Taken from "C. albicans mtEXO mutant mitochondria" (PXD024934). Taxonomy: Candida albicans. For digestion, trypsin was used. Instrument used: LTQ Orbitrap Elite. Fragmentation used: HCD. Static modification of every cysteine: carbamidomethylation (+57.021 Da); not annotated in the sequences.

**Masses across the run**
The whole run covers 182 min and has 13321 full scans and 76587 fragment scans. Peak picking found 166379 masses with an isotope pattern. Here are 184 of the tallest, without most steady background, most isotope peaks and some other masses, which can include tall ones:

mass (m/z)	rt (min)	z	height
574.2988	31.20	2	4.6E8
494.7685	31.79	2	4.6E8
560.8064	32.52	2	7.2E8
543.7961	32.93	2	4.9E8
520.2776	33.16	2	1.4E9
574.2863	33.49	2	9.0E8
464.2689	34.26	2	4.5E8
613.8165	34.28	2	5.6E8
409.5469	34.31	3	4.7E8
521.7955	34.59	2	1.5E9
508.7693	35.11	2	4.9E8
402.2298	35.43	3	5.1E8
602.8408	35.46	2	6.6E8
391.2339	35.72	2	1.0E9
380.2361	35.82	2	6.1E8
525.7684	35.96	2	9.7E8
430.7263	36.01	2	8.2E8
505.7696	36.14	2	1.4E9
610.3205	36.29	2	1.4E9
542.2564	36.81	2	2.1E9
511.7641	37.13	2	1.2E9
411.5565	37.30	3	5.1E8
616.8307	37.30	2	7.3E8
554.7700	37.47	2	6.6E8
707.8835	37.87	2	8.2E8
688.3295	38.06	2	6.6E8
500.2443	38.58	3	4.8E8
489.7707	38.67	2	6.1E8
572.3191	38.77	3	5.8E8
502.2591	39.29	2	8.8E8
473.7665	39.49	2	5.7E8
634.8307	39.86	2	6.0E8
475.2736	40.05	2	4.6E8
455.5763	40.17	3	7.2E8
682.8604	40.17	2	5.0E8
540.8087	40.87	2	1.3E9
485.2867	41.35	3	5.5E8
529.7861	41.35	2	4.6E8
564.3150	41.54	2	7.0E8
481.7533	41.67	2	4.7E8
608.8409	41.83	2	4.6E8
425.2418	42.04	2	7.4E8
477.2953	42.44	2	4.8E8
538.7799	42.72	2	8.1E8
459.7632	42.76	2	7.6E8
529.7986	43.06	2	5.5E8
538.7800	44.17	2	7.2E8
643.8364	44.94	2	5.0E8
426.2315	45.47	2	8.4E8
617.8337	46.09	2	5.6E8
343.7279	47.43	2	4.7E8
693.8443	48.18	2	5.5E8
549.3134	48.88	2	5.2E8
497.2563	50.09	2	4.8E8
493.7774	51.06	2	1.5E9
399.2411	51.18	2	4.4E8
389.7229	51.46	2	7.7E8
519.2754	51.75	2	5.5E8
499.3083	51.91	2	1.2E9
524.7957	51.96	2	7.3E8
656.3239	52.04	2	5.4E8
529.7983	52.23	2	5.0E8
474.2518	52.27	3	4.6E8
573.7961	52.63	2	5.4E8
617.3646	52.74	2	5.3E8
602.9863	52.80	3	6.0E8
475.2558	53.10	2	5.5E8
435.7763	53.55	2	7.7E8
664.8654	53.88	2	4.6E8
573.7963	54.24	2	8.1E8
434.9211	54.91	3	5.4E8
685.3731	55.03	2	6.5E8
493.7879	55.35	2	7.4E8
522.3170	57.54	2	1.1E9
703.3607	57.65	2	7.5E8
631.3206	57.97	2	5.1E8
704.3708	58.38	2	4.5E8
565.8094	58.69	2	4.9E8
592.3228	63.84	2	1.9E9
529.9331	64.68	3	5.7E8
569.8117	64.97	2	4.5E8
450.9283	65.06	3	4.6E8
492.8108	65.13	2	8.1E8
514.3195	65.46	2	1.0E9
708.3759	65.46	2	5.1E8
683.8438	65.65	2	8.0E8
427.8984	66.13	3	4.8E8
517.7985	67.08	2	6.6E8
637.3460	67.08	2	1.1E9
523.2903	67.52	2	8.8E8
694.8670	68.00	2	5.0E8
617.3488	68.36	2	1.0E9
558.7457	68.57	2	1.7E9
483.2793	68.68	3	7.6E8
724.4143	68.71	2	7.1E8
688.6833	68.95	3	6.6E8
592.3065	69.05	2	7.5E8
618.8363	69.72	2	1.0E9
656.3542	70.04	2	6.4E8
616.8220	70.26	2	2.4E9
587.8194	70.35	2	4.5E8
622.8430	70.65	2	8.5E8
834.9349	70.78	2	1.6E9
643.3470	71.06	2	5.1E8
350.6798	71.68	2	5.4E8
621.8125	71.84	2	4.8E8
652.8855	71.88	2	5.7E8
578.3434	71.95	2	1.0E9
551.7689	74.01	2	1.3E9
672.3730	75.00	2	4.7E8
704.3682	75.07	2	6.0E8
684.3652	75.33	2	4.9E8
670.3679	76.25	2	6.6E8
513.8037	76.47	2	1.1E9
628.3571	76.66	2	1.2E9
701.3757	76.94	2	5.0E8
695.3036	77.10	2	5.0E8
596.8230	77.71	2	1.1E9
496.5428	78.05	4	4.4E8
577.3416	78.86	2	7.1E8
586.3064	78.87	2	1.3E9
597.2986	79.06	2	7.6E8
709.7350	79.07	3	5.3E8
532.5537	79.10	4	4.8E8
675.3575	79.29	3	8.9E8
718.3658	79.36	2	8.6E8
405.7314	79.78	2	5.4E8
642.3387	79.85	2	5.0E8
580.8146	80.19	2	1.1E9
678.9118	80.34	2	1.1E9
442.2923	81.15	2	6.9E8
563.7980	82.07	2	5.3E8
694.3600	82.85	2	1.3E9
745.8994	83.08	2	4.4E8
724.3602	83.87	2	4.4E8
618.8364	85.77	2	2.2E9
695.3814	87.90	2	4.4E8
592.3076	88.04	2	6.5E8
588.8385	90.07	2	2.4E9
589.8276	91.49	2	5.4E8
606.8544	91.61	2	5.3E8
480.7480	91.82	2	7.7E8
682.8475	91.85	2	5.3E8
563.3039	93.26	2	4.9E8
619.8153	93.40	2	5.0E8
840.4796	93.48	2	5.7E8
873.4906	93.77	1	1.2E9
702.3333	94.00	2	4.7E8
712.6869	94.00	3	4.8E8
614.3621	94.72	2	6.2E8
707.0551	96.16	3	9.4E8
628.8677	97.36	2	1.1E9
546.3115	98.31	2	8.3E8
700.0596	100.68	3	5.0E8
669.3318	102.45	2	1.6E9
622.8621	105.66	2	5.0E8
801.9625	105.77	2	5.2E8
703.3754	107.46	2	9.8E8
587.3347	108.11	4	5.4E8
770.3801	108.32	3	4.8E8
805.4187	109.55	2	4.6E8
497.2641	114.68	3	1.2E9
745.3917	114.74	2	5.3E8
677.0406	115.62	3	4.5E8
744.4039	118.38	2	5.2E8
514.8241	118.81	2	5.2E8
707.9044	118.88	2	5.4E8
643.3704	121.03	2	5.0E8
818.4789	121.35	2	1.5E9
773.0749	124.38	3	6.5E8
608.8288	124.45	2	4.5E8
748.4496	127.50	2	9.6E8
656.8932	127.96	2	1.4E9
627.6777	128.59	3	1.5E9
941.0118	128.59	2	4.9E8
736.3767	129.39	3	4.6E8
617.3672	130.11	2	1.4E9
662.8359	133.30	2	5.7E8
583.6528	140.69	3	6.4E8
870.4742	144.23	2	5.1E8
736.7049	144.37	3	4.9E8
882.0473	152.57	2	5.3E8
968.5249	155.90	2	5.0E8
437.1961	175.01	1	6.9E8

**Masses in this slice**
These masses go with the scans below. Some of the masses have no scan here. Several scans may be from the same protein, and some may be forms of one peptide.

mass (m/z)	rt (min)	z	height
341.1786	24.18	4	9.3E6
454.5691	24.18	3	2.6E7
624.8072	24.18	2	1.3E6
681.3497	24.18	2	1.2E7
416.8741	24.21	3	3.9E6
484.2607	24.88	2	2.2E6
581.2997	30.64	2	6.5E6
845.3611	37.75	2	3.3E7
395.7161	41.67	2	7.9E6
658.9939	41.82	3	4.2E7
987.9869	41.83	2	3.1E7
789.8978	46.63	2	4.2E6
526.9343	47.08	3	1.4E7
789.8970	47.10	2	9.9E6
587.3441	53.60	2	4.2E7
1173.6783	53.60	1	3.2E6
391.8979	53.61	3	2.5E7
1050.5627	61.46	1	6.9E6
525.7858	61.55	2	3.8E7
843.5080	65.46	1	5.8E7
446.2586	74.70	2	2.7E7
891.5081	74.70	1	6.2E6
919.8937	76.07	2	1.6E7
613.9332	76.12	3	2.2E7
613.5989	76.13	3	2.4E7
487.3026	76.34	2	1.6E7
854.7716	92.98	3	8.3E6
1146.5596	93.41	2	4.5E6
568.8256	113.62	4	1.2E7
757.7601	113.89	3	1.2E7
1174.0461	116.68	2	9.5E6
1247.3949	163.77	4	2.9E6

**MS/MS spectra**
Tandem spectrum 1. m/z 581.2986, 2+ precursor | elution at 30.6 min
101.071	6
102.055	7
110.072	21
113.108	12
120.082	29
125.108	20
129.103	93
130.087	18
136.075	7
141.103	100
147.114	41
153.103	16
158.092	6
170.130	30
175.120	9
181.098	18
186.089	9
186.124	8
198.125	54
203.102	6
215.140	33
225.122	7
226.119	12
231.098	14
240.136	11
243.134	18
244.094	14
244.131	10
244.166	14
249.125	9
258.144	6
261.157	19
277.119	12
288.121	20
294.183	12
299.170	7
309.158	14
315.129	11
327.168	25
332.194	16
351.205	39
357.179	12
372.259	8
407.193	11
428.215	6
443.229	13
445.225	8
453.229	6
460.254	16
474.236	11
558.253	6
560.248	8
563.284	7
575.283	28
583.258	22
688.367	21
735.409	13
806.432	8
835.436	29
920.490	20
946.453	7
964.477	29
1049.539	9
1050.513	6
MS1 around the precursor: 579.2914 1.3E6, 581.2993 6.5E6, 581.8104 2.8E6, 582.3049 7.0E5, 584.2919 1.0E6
Peak annotations: 147.11 = y1 +K, 244.17 = y2 +P, 372.26 = y3 +K, 186.12 = b2 +KG, 129.10 = y1-H2O, 130.09 = y1-NH3, 102.06 = Imm-E
Peptide call: KGETDEEKPK at M+1 0.40; something else 0.60
From: Glucose-signaling factor 2 (CAALFM_C100210CA, A0A1D8PC56), if the peptide is right

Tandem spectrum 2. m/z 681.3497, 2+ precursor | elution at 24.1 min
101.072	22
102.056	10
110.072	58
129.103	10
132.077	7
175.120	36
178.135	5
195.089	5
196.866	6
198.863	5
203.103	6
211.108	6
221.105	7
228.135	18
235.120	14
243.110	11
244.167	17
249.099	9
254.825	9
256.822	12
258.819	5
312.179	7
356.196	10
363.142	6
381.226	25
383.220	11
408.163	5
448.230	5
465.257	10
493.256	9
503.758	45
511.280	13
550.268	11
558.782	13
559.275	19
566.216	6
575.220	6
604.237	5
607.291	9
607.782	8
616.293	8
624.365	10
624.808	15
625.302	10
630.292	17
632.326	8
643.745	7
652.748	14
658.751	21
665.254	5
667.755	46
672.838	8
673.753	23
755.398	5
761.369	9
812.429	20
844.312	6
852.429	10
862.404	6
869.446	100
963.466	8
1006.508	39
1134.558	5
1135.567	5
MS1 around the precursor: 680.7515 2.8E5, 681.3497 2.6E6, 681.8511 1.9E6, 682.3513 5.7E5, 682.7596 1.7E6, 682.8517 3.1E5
Peak annotations: 175.12 = y1 +R, 312.18 = y2 +H, 383.22 = y3 +A, 511.28 = y4 +Q, 624.37 = y5 +I, 755.40 = y6 +M, 812.43 = y7 +G, 869.45 = y8 +G, 1006.51 = y9 +H, 503.76 = y9 2+, 1134.56 = y10 +Q, 624.81 = y11 2+ +N, 228.14 = b2 +IN, 356.20 = b3 +Q, 493.26 = b4 +H, 550.27 = b5 +G, 607.29 = b6 +G, 852.43 = y8-NH3, 559.28 = y10-NH3 2+, 616.29 = y11-NH3 2+, 211.11 = b2-NH3, 465.26 = a4, 672.84 = precursor-NH3 2+, 195.09 = HG internal, 243.11 = NQ internal, 101.07 = Imm-Q, 110.07 = Imm-H, 1135.57 = y10 isotope
Peptide call: INQHGGMIQAHR 0.99
From: Glucose-signaling factor 2 (CAALFM_C100210CA, A0A1D8PC56)

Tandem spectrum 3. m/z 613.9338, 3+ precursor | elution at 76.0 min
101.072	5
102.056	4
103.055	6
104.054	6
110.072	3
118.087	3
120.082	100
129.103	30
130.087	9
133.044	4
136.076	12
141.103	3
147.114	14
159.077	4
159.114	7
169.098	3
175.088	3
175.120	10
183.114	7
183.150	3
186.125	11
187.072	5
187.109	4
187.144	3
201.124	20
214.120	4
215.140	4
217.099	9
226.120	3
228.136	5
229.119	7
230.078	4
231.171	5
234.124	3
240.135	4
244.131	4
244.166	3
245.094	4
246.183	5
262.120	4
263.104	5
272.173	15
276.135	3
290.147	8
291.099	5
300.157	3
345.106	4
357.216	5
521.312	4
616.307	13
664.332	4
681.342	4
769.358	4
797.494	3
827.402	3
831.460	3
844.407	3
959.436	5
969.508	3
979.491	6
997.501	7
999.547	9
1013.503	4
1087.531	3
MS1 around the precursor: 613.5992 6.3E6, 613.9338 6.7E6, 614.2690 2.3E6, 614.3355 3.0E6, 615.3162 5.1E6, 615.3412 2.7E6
Peak annotations: 147.11 = y1 +K, 246.18 = y2 +V, 521.31 = y4 +FQ, 681.34 = y5 +C, 844.41 = y6 +Y, 959.44 = y7 +D, 1087.53 = y8 +K, 262.12 = b2 +FN, 129.10 = y1-H2O, 130.09 = y1-NH3, 357.22 = y3-NH3, 245.09 = b2-NH3, 234.12 = a2, 345.11 = NDD internal, 101.07 = Imm-Q, 102.06 = Imm-E, 104.05 = Imm-M, 120.08 = Imm-F, 133.04 = Imm-C(cam), 136.08 = Imm-Y
Peptide call: FNDDMEKDYCFQVK at M+1 0.99
From: Glucose-signaling factor 2 (CAALFM_C100210CA, A0A1D8PC56)

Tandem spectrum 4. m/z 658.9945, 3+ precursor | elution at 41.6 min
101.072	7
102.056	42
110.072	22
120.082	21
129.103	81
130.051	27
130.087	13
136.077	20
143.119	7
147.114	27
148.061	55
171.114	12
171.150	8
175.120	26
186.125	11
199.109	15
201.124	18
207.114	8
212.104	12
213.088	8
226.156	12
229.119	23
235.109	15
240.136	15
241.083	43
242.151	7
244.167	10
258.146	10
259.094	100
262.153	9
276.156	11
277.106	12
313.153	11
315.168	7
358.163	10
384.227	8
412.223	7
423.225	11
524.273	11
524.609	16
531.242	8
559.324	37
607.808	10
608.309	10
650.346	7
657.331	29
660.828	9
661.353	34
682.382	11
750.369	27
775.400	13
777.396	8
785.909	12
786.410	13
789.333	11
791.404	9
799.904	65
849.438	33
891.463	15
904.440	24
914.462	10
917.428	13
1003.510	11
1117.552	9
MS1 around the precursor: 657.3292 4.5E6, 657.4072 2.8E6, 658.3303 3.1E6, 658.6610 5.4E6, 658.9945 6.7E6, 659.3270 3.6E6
Peak annotations: 148.06 = y1 +E, 277.11 = y2 +E, 186.13 = b2 +KG, 315.17 = b3 +E, 531.24 = b5 +TD, 789.33 = b7 +EE, 917.43 = b8 +K, 750.37 = b13 2+, 799.90 = b14 2+ +V, 849.44 = b15 2+ +V, 130.05 = y1-H2O, 259.09 = y2-H2O, 358.16 = y3-H2O, 682.38 = PKVEEV internal, 102.06 = Imm-E
Peptide call: KGETDEEKPKVEEVVEE at M+1 0.99
From: Glucose-signaling factor 2 (CAALFM_C100210CA, A0A1D8PC56)

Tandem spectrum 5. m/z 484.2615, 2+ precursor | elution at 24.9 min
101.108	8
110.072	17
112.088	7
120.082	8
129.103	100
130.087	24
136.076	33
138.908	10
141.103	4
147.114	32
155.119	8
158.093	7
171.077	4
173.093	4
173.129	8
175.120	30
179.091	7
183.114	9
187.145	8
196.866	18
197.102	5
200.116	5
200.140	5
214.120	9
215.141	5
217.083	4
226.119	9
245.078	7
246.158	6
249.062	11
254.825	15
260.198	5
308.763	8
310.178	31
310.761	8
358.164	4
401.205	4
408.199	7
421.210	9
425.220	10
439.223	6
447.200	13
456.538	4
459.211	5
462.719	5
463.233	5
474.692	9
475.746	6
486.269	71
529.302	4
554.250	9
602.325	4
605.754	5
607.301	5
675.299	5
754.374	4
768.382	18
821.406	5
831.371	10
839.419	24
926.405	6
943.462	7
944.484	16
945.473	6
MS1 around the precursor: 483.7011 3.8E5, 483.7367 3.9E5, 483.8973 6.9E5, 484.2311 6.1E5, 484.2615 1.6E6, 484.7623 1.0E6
Peak annotations: 147.11 = y1 +K, 310.18 = y2 +Y, 439.22 = y3 +E, 554.25 = y4 +D, 768.38 = y6 +TI, 839.42 = y7 +A, 200.14 = b2 +KA, 529.30 = b5 +TID, 821.41 = b7 +EY, 129.10 = y1-H2O, 130.09 = y1-NH3, 421.21 = y3-H2O, 183.11 = b2-NH3, 101.11 = a1, 475.75 = precursor-NH3 2+, 358.16 = IDE internal, 401.21 = ATID internal, 459.21 = TIDE internal, 136.08 = Imm-Y
Peptide call: KATIDEYK 0.99
From: Glucose-signaling factor 2 (CAALFM_C100210CA, A0A1D8PC56)

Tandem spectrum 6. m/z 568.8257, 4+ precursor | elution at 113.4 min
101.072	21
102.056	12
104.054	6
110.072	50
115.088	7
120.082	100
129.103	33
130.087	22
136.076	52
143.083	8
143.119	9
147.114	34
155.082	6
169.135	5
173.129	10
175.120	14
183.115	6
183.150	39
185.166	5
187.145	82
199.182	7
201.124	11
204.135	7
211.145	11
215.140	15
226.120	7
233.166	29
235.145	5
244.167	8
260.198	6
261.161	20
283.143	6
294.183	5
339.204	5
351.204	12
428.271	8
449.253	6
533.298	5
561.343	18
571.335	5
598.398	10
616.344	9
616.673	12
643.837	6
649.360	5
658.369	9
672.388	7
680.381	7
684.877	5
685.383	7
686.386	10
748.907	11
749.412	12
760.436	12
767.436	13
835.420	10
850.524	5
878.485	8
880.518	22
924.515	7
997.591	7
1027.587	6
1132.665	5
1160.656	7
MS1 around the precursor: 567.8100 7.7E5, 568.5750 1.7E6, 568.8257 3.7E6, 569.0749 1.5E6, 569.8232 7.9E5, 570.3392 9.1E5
Peak annotations: 147.11 = y1 +K, 294.18 = y2 +F, 351.20 = y3 +G, 561.34 = y5 +PI, 760.44 = y7 +AQ, 449.25 = y8 2+ +H, 616.34 = y16 3+, 686.39 = y18 3+ +PI, 215.14 = b2 +TL, 129.10 = y1-H2O, 130.09 = y1-NH3, 187.15 = a2, 173.13 = IS-CO internal, 183.12 = IS-H2O internal, 183.15 = LP-CO internal, 201.12 = IS internal, 211.15 = LP internal, 226.12 = QP internal, 339.20 = QPI internal, 101.07 = Imm-Q, 110.07 = Imm-H, 120.08 = Imm-F, 136.08 = Imm-Y, 616.67 = y16 3+ isotope
Peptide call: TLPISLRPSVFYHAQPIGFK at M+1 0.90
From: Glucose-signaling factor 2 (CAALFM_C100210CA, A0A1D8PC56)

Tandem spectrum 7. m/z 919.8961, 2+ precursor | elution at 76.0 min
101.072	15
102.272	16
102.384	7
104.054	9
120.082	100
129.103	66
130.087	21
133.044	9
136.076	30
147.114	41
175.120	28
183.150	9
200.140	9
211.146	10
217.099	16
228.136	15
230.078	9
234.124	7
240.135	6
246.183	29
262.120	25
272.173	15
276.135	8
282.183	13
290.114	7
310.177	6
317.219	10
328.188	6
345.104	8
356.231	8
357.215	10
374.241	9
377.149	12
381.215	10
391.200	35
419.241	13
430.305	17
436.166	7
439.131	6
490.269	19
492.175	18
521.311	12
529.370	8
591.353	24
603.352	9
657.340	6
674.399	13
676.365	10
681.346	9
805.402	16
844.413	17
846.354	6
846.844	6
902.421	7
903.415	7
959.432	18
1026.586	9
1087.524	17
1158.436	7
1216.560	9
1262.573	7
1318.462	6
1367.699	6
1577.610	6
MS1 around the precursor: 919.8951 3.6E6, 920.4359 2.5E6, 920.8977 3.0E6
Peak annotations: 147.11 = y1 +K, 246.18 = y2 +V, 374.24 = y3 +Q, 521.31 = y4 +F, 681.35 = y5 +C, 844.41 = y6 +Y, 959.43 = y7 +D, 1087.52 = y8 +K, 1216.56 = y9 +E, 846.35 = y13 2+, 262.12 = b2 +FN, 377.15 = b3 +D, 492.18 = b4 +D, 1158.44 = b9, 1318.46 = b10 +C, 846.84 = b13 2+ +FQV, 129.10 = y1-H2O, 130.09 = y1-NH3, 356.23 = y3-H2O, 357.22 = y3-NH3, 234.12 = a2, 200.14 = QV-CO internal, 228.14 = QV internal, 230.08 = ND internal, 276.14 = FQ internal, 345.10 = NDD internal, 436.17 = CFQ internal, 439.13 = DYC internal, 101.07 = Imm-Q, 104.05 = Imm-M, 120.08 = Imm-F, 133.04 = Imm-C(cam), 136.08 = Imm-Y
Peptide call: FNDDMEKDYCFQVK 0.99
From: Glucose-signaling factor 2 (CAALFM_C100210CA, A0A1D8PC56)

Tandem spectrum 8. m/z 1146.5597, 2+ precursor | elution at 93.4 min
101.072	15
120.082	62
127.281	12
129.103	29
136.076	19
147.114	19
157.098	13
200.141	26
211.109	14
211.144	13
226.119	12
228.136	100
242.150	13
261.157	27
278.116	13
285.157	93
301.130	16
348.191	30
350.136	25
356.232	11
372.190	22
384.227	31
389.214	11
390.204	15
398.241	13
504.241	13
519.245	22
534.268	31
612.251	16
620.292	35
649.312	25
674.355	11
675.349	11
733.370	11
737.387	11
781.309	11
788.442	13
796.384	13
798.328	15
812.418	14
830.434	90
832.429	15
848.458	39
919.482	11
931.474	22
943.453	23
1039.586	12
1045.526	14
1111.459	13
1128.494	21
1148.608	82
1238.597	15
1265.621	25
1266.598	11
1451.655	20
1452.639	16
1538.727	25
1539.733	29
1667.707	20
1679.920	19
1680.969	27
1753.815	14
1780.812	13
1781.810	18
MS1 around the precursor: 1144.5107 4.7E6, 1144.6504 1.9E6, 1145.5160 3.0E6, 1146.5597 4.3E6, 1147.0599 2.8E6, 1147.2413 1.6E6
Peak annotations: 147.11 = y1 +K, 261.16 = y2 +N, 390.20 = y3 +E, 519.25 = y4 +E, 620.29 = y5 +T, 733.37 = y6 +L, 830.43 = y7 +P, 931.47 = y8 +T, 1045.53 = y9 +N, 1265.62 = y11 +GY, 1451.66 = y13 +GE, 1538.73 = y14 +S, 1780.81 = y16 +LE, 228.14 = b2 +NL, 285.16 = b3 +G, 384.23 = b4 +V, 129.10 = y1-H2O, 372.19 = y3-H2O, 812.42 = y7-H2O, 211.11 = b2-NH3, 737.39 = b7-NH3, 200.14 = a2, 356.23 = a4, 157.10 = GV internal, 211.14 = PL internal, 242.15 = QL internal, 278.12 = YN internal, 350.14 = EGY internal, 398.24 = LGVQ internal, 101.07 = Imm-Q, 136.08 = Imm-Y, 1539.73 = y14 isotope, 1781.81 = y16 isotope
Peptide call: NLGVQLESGEGYNTPLTEENK 0.99
From: Glucose-signaling factor 2 (CAALFM_C100210CA, A0A1D8PC56)

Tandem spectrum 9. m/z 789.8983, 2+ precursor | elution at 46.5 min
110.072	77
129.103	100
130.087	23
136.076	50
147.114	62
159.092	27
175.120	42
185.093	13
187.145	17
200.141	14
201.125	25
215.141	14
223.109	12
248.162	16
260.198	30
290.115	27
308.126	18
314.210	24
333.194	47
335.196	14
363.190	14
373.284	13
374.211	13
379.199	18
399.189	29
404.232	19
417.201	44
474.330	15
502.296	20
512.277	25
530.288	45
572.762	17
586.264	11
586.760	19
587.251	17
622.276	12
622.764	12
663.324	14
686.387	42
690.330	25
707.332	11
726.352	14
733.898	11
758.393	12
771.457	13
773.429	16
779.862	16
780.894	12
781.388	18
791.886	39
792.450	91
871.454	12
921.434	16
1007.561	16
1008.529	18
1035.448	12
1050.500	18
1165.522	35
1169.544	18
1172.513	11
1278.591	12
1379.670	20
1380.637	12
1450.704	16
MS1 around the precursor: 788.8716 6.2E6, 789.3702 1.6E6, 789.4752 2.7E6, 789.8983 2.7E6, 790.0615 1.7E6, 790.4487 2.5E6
Against scan 5, this peptide measures about 611.27 Da heavier. Shared peaks include scan 5's b2. Shifted by that mass: that scan's y1 to 758.39 (y5 here), y2 to 921.43 (y6 here), y3 to 1050.50 (y7 here), y4 to 1165.52 (y8 here), y6 to 1379.67 (y10 here).
Peak annotations: 175.12 = y1 +R, 758.39 = y5, 921.43 = y6 +Y, 1050.50 = y7 +E, 1165.52 = y8 +D, 1278.59 = y9 +I, 1379.67 = y10 +T, 690.33 = y10 2+, 1450.70 = y11 +A, 200.14 = b2 +KA, 512.28 = b5-NH3, 780.89 = precursor-H2O 2+, 781.39 = precursor-NH3 2+, 136.08 = Imm-Y
Peptide call: KATIDEYKEYYR 0.99
From: Glucose-signaling factor 2 (CAALFM_C100210CA, A0A1D8PC56)

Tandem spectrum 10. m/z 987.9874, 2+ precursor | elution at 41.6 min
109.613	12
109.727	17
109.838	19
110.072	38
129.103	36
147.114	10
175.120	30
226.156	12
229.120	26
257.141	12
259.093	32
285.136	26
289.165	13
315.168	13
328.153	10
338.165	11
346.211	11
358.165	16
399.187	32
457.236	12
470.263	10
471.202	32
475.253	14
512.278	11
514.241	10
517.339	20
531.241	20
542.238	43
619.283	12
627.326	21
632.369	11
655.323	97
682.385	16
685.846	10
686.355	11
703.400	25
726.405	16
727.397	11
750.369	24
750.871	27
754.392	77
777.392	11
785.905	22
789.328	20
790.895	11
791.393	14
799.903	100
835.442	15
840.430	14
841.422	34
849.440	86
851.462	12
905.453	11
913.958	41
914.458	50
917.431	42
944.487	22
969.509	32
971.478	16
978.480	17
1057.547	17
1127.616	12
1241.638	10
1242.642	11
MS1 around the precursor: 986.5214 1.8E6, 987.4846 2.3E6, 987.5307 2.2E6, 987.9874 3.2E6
Peak annotations: 1057.55 = y9, 315.17 = b3 +KGE, 531.24 = b5 +TD, 789.33 = b7 +EE, 917.43 = b8 +K, 1241.64 = b11 +PKV, 685.85 = b12 2+ +E, 750.37 = b13 2+ +E, 799.90 = b14 2+ +V, 849.44 = b15 2+ +V, 913.96 = b16 2+ +E, 259.09 = y2-H2O, 358.17 = y3-H2O, 457.24 = y4-H2O, 399.19 = b4-NH3, 790.90 = b14-H2O 2+, 791.39 = b14-NH3 2+, 840.43 = b15-H2O 2+, 905.45 = b16-NH3 2+, 978.48 = precursor-H2O 2+, 682.39 = PKVEEV internal, 750.87 = b13 2+ isotope, 914.46 = b16 2+ isotope, 1242.64 = b11 isotope
Peptide call: KGETDEEKPKVEEVVEE at M+1 0.99
From: Glucose-signaling factor 2 (CAALFM_C100210CA, A0A1D8PC56)

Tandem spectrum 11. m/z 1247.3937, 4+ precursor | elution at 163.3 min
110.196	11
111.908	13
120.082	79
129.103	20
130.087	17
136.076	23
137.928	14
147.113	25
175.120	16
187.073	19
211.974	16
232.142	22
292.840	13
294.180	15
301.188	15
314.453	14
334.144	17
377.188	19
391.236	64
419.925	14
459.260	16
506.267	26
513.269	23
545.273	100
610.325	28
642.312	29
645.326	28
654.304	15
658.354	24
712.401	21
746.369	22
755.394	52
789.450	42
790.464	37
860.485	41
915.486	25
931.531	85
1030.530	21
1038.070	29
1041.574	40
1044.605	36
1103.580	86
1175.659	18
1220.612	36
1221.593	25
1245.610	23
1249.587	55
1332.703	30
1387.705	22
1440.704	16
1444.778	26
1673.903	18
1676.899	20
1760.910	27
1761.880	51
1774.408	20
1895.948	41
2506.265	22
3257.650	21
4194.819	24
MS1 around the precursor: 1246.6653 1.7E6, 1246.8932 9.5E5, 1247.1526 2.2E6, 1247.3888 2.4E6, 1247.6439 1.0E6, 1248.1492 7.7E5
Peak annotations: none
Peptide call: not identified

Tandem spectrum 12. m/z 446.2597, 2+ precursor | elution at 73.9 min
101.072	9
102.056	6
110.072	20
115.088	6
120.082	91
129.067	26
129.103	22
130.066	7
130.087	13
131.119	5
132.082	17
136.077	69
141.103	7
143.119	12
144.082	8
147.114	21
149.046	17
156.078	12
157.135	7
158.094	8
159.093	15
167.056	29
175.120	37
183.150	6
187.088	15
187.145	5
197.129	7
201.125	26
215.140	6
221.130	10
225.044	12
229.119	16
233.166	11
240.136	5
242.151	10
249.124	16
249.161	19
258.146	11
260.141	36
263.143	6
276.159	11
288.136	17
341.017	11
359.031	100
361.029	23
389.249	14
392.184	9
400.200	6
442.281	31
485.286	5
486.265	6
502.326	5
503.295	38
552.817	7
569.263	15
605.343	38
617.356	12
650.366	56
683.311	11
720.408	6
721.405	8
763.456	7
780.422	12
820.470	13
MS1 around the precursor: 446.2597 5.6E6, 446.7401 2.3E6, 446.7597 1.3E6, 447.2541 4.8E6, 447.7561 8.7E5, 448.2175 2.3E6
Peak annotations: 175.12 = y1 +R, 389.25 = y3 +TL, 503.30 = y4 +N, 650.37 = y5 +F, 763.46 = y6 +L, 820.47 = y7 +G, 129.07 = b2 +AG, 242.15 = b3 +L, 158.09 = y1-NH3, 485.29 = y4-H2O, 486.27 = y4-NH3, 101.07 = a2, 120.08 = Imm-F
Peptide call: AGLFNTLR 0.99
From: Glucose-signaling factor 2 (CAALFM_C100210CA, A0A1D8PC56)
Probable co-eluting peptide: LYDILEK (2+, m/z 447.25): 147.11 = y1, 276.16 = y2, 392.18 = b3, 502.33 = y4, 617.36 = y5, 780.42 = y6

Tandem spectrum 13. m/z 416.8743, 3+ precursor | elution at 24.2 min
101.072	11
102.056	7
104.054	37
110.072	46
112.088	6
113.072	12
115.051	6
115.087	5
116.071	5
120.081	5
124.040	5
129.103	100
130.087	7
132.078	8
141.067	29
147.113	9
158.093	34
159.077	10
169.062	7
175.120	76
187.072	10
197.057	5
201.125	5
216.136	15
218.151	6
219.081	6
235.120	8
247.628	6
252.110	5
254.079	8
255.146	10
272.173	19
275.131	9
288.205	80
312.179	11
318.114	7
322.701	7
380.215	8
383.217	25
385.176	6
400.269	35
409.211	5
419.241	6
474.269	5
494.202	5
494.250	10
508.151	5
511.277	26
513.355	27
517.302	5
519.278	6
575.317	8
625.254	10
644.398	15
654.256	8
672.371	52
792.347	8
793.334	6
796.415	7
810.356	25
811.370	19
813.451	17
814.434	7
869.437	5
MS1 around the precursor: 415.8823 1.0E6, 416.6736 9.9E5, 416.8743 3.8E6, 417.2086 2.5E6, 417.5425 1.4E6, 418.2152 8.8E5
Relative to scan 2, the neutral mass is about 113.08 Da lighter. The two peak together, so the shorter may have broken off the longer in the ion source. Recurring here: scan 2's y1, y2, y3, y4 and y8.
Peak annotations: 175.12 = y1 +R, 312.18 = y2 +H, 383.22 = y3 +A, 511.28 = y4 +Q, 869.44 = y8, 625.25 = b6, 158.09 = y1-NH3, 494.25 = y4-NH3, 247.63 = y4-NH3 2+, 252.11 = HGG internal, 101.07 = Imm-Q, 104.05 = Imm-M, 110.07 = Imm-H, 112.09 = Imm-R-NH3
Peptide call: NQHGGMIQAHR 0.99
From: Glucose-signaling factor 2 (CAALFM_C100210CA, A0A1D8PC56)

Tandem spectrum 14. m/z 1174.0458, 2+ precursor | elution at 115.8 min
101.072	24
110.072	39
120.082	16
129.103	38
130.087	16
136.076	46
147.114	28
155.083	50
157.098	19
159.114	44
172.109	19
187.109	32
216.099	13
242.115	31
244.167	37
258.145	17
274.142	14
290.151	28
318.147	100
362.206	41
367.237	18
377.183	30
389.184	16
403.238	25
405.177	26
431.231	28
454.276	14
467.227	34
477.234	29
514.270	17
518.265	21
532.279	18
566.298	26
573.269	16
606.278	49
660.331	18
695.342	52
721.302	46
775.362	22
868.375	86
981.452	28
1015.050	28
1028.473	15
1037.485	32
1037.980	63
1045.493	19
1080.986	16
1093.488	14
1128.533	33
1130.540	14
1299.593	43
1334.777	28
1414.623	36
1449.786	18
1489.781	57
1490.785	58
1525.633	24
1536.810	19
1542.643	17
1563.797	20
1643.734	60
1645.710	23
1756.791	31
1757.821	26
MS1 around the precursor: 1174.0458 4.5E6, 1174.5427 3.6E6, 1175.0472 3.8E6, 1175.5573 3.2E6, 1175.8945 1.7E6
Peak annotations: 147.11 = y1 +K, 362.21 = y3 +SQ, 477.23 = y4 +D, 606.28 = y5 +E, 721.30 = y6 +D, 868.38 = y7 +F, 981.45 = y8 +I, 1128.53 = y9 +F, 1299.59 = y11 +GN, 1414.62 = y12 +D, 1643.73 = y14 +TQ, 1756.79 = y15 +L, 1037.49 = y18 2+ +PGY, 1080.99 = y19 2+ +S, 1130.54 = y20 2+ +V, 187.11 = b2 +SV, 274.14 = b3 +S, 129.10 = y1-H2O, 130.09 = y1-NH3, 258.15 = y2-NH3, 1525.63 = y13-NH3, 1028.47 = y18-H2O 2+, 573.27 = b6-H2O, 159.11 = a2, 155.08 = PG internal, 216.10 = SQ internal, 242.12 = SPG internal, 318.15 = PGY internal, 405.18 = SPGY internal, 431.23 = PGYL internal, 532.28 = PGYLT internal, 101.07 = Imm-Q, 120.08 = Imm-F, 136.08 = Imm-Y, 1037.98 = y18 2+ isotope
Peptide call: SVSPGYLTQDGNFIFDEDSQK 0.99
From: Glucose-signaling factor 2 (CAALFM_C100210CA, A0A1D8PC56)

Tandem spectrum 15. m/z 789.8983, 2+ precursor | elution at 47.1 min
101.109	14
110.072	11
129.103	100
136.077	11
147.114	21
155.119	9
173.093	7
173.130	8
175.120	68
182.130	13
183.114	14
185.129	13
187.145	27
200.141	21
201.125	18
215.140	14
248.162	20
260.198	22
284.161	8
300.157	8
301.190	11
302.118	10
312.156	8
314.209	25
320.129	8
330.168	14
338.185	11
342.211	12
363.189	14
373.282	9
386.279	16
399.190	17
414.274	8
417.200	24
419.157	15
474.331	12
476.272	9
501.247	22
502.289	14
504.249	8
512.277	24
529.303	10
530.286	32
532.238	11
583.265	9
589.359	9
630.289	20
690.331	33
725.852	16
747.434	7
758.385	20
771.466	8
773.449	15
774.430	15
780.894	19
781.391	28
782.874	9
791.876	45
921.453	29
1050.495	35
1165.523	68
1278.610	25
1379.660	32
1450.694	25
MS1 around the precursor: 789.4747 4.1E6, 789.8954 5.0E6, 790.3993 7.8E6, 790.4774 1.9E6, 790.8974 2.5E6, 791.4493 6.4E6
Same precursor as scan 9. Shared peaks include scan 9's y5, y6, y7, y8, y9, y10, y10 2+ and y11.
Peak annotations: 175.12 = y1 +R, 338.19 = y2 +Y, 501.25 = y3 +Y, 630.29 = y4 +E, 758.39 = y5 +K, 921.45 = y6 +Y, 1050.50 = y7 +E, 1165.52 = y8 +D, 583.27 = y8 2+, 1278.61 = y9 +I, 1379.66 = y10 +T, 690.33 = y10 2+, 1450.69 = y11 +A, 725.85 = y11 2+, 200.14 = b2 +KA, 301.19 = b3 +T, 414.27 = b4 +I, 529.30 = b5 +D, 182.13 = b2-H2O, 183.11 = b2-NH3, 284.16 = b3-NH3, 512.28 = b5-NH3, 101.11 = a1, 386.28 = a4, 780.89 = precursor-H2O 2+, 781.39 = precursor-NH3 2+, 173.09 = AT internal, 187.15 = TI-CO internal, 215.14 = TI internal, 312.16 = TID-H2O internal, 330.17 = TID internal, 136.08 = Imm-Y
Peptide call: KATIDEYKEYYR 0.99
From: Glucose-signaling factor 2 (CAALFM_C100210CA, A0A1D8PC56)

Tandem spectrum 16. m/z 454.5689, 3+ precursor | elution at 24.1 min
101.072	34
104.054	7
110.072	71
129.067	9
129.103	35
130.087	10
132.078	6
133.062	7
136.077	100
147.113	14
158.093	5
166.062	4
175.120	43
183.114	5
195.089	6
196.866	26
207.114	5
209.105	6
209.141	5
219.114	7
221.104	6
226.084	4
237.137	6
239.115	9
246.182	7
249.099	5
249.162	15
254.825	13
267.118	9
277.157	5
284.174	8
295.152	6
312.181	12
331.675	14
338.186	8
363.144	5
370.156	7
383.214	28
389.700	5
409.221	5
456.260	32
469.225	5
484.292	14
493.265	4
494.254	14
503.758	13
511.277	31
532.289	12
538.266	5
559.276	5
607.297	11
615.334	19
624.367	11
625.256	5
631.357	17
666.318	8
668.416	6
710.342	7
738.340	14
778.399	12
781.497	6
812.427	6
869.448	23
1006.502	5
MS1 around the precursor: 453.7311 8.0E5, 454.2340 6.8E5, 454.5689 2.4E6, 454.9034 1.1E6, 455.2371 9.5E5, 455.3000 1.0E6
The same neutral mass as scan 2, in a different charge state and at about the same time. Shared peaks include scan 2's y2, y3, y4, y5, y7, y8, y9 and y9 2+.
Peak annotations: 175.12 = y1 +R, 312.18 = y2 +H, 383.21 = y3 +A, 511.28 = y4 +Q, 624.37 = y5 +I, 812.43 = y7 +GM, 869.45 = y8 +G, 1006.50 = y9 +H, 503.76 = y9 2+, 607.30 = b6, 738.34 = b7 +M, 158.09 = y1-NH3, 295.15 = y2-NH3, 493.27 = y4-H2O, 494.25 = y4-NH3, 559.28 = y10-NH3 2+, 338.19 = b3-H2O, 710.34 = a7, 101.07 = Imm-Q, 104.05 = Imm-M, 110.07 = Imm-H
Peptide call: INQHGGMIQAHR 0.99
From: Glucose-signaling factor 2 (CAALFM_C100210CA, A0A1D8PC56)

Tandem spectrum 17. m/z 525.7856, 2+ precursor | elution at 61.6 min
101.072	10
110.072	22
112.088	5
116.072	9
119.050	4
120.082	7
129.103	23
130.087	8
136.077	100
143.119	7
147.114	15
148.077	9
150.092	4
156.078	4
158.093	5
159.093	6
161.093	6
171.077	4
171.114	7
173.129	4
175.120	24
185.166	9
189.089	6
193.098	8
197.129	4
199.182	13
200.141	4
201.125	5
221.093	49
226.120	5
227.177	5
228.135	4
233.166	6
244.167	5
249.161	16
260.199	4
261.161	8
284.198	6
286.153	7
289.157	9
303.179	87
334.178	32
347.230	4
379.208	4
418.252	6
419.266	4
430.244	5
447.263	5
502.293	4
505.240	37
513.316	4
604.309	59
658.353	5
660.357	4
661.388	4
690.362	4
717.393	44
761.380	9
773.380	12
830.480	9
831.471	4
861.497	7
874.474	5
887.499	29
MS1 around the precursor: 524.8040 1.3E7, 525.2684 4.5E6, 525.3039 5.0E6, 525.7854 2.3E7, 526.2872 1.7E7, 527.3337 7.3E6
Peak annotations: 175.12 = y1 +R, 303.18 = y2 +Q, 505.24 = y4 +SD, 604.31 = y5 +V, 717.39 = y6 +L, 830.48 = y7 +L, 887.50 = y8 +G, 221.09 = b2 +YG, 334.18 = b3 +L, 447.26 = b4 +L, 158.09 = y1-NH3, 286.15 = y2-NH3, 193.10 = a2, 419.27 = a4, 143.12 = GL-CO internal, 171.11 = GL internal, 199.18 = LL-CO internal, 227.18 = LL internal, 284.20 = GLL internal, 101.07 = Imm-Q, 112.09 = Imm-R-NH3, 136.08 = Imm-Y
Peptide call: YGLLVSDQR 0.99
From: Glucose-signaling factor 2 (CAALFM_C100210CA, A0A1D8PC56)

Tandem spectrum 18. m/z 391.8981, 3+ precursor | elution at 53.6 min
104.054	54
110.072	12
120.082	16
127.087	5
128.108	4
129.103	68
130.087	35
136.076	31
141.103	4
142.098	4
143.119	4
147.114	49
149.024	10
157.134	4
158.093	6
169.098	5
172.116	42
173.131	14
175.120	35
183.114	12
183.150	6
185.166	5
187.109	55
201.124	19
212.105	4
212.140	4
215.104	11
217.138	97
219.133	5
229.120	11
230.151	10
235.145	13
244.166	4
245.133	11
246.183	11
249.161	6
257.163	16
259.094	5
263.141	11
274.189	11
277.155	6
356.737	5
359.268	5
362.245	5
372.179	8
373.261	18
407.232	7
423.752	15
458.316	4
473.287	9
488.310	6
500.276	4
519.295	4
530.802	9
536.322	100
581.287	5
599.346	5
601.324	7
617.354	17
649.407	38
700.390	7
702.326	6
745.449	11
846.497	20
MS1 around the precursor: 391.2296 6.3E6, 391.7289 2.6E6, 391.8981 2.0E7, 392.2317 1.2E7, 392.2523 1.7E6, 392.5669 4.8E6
Peak annotations: 147.11 = y1 +K, 246.18 = y2 +V, 359.27 = y3 +L, 488.31 = y4 +E, 617.35 = y5 +E, 745.45 = y6 +K, 846.50 = y7 +T, 423.75 = y7 2+, 473.29 = y8 2+ +V, 530.80 = y9 2+ +D, 229.12 = b2 +LD, 129.10 = y1-H2O, 130.09 = y1-NH3, 599.35 = y5-H2O, 201.12 = a2, 372.18 = EEL internal, 500.28 = KEEL internal
Peptide call: LDVTKEELVK 0.99
From: Glucose-signaling factor 2 (CAALFM_C100210CA, A0A1D8PC56)

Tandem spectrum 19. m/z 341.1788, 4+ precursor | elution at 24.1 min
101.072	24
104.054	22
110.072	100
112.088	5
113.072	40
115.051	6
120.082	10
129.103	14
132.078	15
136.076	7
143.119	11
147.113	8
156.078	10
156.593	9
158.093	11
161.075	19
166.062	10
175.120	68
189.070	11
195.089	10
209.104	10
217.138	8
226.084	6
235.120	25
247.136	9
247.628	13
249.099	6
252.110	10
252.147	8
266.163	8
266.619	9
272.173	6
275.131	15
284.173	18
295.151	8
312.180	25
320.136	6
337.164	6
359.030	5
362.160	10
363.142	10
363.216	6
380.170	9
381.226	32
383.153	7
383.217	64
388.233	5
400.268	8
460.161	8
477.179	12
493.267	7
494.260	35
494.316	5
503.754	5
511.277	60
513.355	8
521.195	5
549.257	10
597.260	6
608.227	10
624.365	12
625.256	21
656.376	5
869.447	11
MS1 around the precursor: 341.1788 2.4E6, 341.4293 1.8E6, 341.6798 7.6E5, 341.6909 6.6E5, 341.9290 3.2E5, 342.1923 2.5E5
The same neutral mass as scan 16, at another charge and at about the same time. Recurring here: scan 16's y1, y2, y3, y4, y5, y8 and y9 2+.
Peak annotations: 175.12 = y1 +R, 312.18 = y2 +H, 156.59 = y2 2+, 383.22 = y3 +A, 511.28 = y4 +Q, 624.37 = y5 +I, 869.45 = y8 +GGM, 503.75 = y9 2+ +H, 158.09 = y1-NH3, 295.15 = y2-NH3, 493.27 = y4-H2O, 247.63 = y4-NH3 2+, 115.05 = GG internal, 161.08 = GM-CO internal, 189.07 = GM internal, 195.09 = HG internal, 209.10 = AH internal, 252.11 = HGG internal, 337.16 = QAH internal, 380.17 = NQH internal, 383.15 = HGGM internal, 101.07 = Imm-Q, 104.05 = Imm-M, 110.07 = Imm-H, 112.09 = Imm-R-NH3
Peptide call: INQHGGMIQAHR 0.99
From: Glucose-signaling factor 2 (CAALFM_C100210CA, A0A1D8PC56)

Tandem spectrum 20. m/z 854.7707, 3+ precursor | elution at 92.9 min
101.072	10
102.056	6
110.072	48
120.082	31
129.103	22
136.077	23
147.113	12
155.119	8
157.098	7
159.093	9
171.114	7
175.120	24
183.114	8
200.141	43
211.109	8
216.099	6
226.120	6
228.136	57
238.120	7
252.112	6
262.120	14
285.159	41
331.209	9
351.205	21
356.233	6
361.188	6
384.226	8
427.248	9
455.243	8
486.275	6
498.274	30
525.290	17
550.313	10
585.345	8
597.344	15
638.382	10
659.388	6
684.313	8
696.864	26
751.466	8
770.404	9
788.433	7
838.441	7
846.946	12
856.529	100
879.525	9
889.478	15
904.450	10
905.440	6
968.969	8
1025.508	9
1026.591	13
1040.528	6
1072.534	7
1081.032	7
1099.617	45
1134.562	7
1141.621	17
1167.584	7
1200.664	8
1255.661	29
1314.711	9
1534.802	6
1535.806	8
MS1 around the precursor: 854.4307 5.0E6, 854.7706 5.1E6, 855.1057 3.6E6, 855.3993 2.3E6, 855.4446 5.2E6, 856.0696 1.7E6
Peak annotations: 175.12 = y1 +R, 659.39 = y5, 788.43 = y6 +E, 889.48 = y7 +T, 1099.62 = y9 +PL, 550.31 = y9 2+, 1200.66 = y10 +T, 1314.71 = y11 +N, 1534.80 = y13 +GY, 904.45 = y16 2+ +SGE, 968.97 = y17 2+ +E, 1025.51 = y18 2+ +L, 1167.58 = y21 2+ +GVQ, 228.14 = b2 +NL, 285.16 = b3 +G, 384.23 = b4 +V, 1081.03 = y19-NH3 2+, 211.11 = b2-NH3, 200.14 = a2, 356.23 = a4, 101.07 = Imm-Q, 102.06 = Imm-E, 136.08 = Imm-Y, 1535.81 = y13 isotope
Peptide call: NLGVQLESGEGYNTPLTEENKLR at M+1 0.99
From: Glucose-signaling factor 2 (CAALFM_C100210CA, A0A1D8PC56)

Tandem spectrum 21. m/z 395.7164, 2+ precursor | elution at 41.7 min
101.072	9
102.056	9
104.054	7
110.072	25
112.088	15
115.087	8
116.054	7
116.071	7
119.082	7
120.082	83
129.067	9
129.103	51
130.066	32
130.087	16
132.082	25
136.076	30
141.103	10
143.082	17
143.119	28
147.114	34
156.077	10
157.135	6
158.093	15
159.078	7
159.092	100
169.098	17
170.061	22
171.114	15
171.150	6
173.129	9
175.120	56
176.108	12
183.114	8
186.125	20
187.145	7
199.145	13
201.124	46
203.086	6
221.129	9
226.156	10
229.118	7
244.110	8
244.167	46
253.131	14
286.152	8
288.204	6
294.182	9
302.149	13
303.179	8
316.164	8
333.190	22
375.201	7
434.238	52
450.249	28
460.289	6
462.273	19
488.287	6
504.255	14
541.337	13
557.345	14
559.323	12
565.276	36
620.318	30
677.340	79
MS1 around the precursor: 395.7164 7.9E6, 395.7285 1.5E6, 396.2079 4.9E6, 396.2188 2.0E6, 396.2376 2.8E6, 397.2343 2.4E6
Peak annotations: 175.12 = y1 +R, 333.19 = y3 +GT, 434.24 = y4 +T, 620.32 = y5 +W, 677.34 = y6 +G, 171.11 = b2 +LG, 158.09 = y1-NH3, 316.16 = y3-NH3, 302.15 = y5-NH3 2+, 143.12 = a2, 112.09 = Imm-R-NH3, 159.09 = Imm-W
Peptide call: LGWTGTR 0.99
From: Glucose-signaling factor 2 (CAALFM_C100210CA, A0A1D8PC56)

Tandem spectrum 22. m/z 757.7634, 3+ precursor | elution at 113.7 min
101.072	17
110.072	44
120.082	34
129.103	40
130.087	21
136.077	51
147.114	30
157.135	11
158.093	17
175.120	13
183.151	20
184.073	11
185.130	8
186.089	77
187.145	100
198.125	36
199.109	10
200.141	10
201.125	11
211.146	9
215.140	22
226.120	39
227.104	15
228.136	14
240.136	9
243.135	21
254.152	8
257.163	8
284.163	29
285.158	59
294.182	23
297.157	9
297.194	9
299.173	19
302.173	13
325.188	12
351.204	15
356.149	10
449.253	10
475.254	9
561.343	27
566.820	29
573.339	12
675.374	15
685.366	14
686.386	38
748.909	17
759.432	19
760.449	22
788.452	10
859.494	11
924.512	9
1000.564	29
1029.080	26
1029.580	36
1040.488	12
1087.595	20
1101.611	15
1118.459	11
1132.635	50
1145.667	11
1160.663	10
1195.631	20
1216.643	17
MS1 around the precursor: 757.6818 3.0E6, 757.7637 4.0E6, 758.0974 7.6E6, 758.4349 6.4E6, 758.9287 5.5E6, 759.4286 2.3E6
Peak annotations: 147.11 = y1 +K, 294.18 = y2 +F, 351.20 = y3 +G, 561.34 = y5 +PI, 449.25 = y8 2+ +HAQ, 1029.08 = y18 2+, 686.39 = y18 3+, 215.14 = b2 +TL, 129.10 = y1-H2O, 130.09 = y1-NH3, 187.15 = a2, 284.16 = PSV internal, 297.16 = AQP internal, 101.07 = Imm-Q, 110.07 = Imm-H, 120.08 = Imm-F, 136.08 = Imm-Y, 1029.58 = y18 2+ isotope
Peptide call: TLPISLRPSVFYHAQPIGFK 0.90
From: Glucose-signaling factor 2 (CAALFM_C100210CA, A0A1D8PC56)

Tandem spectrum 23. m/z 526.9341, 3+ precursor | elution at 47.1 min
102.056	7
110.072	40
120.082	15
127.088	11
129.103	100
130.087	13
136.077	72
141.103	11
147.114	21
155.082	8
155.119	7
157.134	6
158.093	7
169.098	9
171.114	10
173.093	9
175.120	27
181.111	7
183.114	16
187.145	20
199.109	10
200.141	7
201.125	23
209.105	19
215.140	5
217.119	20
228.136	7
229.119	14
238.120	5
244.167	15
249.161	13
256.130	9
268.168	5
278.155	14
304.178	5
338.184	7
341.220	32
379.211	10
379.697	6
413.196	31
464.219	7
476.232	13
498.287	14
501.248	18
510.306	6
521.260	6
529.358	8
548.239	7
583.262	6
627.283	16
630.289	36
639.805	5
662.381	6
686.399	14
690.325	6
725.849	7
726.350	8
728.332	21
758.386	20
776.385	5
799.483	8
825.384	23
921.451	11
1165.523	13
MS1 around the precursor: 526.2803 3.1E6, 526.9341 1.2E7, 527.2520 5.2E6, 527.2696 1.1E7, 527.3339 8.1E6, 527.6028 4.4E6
Same neutral mass as scan 9, in a different charge state. Recurring here: scan 9's b2, y1, y5, y6, y8 and y10 2+.
Peak annotations: 175.12 = y1 +R, 338.18 = y2 +Y, 501.25 = y3 +Y, 630.29 = y4 +E, 758.39 = y5 +K, 379.70 = y5 2+, 921.45 = y6 +Y, 1165.52 = y8 +DE, 583.26 = y8 2+, 639.81 = y9 2+ +I, 690.33 = y10 2+ +T, 725.85 = y11 2+ +A, 200.14 = b2 +KA, 158.09 = y1-NH3, 183.11 = b2-NH3, 521.26 = precursor-NH3 3+, 102.06 = Imm-E, 136.08 = Imm-Y, 726.35 = y11 2+ isotope
Peptide call: KATIDEYKEYYR 0.99
From: Glucose-signaling factor 2 (CAALFM_C100210CA, A0A1D8PC56)
Probable co-eluting peptide: LDPTYGEMK (2+, m/z 527.25): 147.11 = y1, 229.12 = b2, 278.16 = y2, 464.22 = y4, 627.28 = y5, 728.33 = y6, 825.38 = y7

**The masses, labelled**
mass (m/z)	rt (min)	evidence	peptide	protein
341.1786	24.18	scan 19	INQHGGMIQAHR	Glucose-signaling factor 2 (A0A1D8PC56)
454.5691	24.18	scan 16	INQHGGMIQAHR	Glucose-signaling factor 2 (A0A1D8PC56)
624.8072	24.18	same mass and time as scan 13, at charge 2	NQHGGMIQAHR	Glucose-signaling factor 2 (A0A1D8PC56)
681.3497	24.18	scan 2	INQHGGMIQAHR	Glucose-signaling factor 2 (A0A1D8PC56)
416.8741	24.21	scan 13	NQHGGMIQAHR	Glucose-signaling factor 2 (A0A1D8PC56)
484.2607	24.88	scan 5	KATIDEYK	Glucose-signaling factor 2 (A0A1D8PC56)
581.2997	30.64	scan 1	KGETDEEKPK at M+1 (only a guess)	Glucose-signaling factor 2 (A0A1D8PC56), if the peptide is right
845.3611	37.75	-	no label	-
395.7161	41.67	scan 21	LGWTGTR	Glucose-signaling factor 2 (A0A1D8PC56)
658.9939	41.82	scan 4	KGETDEEKPKVEEVVEE at M+1	Glucose-signaling factor 2 (A0A1D8PC56)
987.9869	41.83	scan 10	KGETDEEKPKVEEVVEE at M+1	Glucose-signaling factor 2 (A0A1D8PC56)
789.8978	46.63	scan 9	KATIDEYKEYYR	Glucose-signaling factor 2 (A0A1D8PC56)
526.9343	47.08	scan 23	KATIDEYKEYYR	Glucose-signaling factor 2 (A0A1D8PC56)
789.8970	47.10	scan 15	KATIDEYKEYYR	Glucose-signaling factor 2 (A0A1D8PC56)
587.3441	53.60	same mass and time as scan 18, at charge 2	LDVTKEELVK	Glucose-signaling factor 2 (A0A1D8PC56)
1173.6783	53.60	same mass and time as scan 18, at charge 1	LDVTKEELVK	Glucose-signaling factor 2 (A0A1D8PC56)
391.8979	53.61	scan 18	LDVTKEELVK	Glucose-signaling factor 2 (A0A1D8PC56)
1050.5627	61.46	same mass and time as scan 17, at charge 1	YGLLVSDQR	Glucose-signaling factor 2 (A0A1D8PC56)
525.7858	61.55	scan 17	YGLLVSDQR	Glucose-signaling factor 2 (A0A1D8PC56)
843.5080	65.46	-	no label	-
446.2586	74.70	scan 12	AGLFNTLR	Glucose-signaling factor 2 (A0A1D8PC56)
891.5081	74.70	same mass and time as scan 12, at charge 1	AGLFNTLR	Glucose-signaling factor 2 (A0A1D8PC56)
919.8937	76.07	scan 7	FNDDMEKDYCFQVK	Glucose-signaling factor 2 (A0A1D8PC56)
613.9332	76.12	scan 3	FNDDMEKDYCFQVK at M+1	Glucose-signaling factor 2 (A0A1D8PC56)
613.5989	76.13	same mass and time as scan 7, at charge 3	FNDDMEKDYCFQVK	Glucose-signaling factor 2 (A0A1D8PC56)
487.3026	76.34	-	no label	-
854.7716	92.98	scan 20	NLGVQLESGEGYNTPLTEENKLR at M+1	Glucose-signaling factor 2 (A0A1D8PC56)
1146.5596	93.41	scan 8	NLGVQLESGEGYNTPLTEENK	Glucose-signaling factor 2 (A0A1D8PC56)
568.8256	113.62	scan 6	TLPISLRPSVFYHAQPIGFK at M+1	Glucose-signaling factor 2 (A0A1D8PC56)
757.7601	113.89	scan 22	TLPISLRPSVFYHAQPIGFK	Glucose-signaling factor 2 (A0A1D8PC56)
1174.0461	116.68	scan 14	SVSPGYLTQDGNFIFDEDSQK	Glucose-signaling factor 2 (A0A1D8PC56)
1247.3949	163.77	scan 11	no label	-

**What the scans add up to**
- Scans 2, 3, 4, 5, 6, 7, 8, 9, 10, 12, 13, 14, 15, 16, 17, 18, 19, 20, 21, 22 and 23: 14 peptides of Glucose-signaling factor 2 (CAALFM_C100210CA, A0A1D8PC56). These scans cover residues 23-36, 50-69, 71-91, 225-253, 257-299, 351-359 and 368-384 of its 384 residues. Scan 1 may belong here too.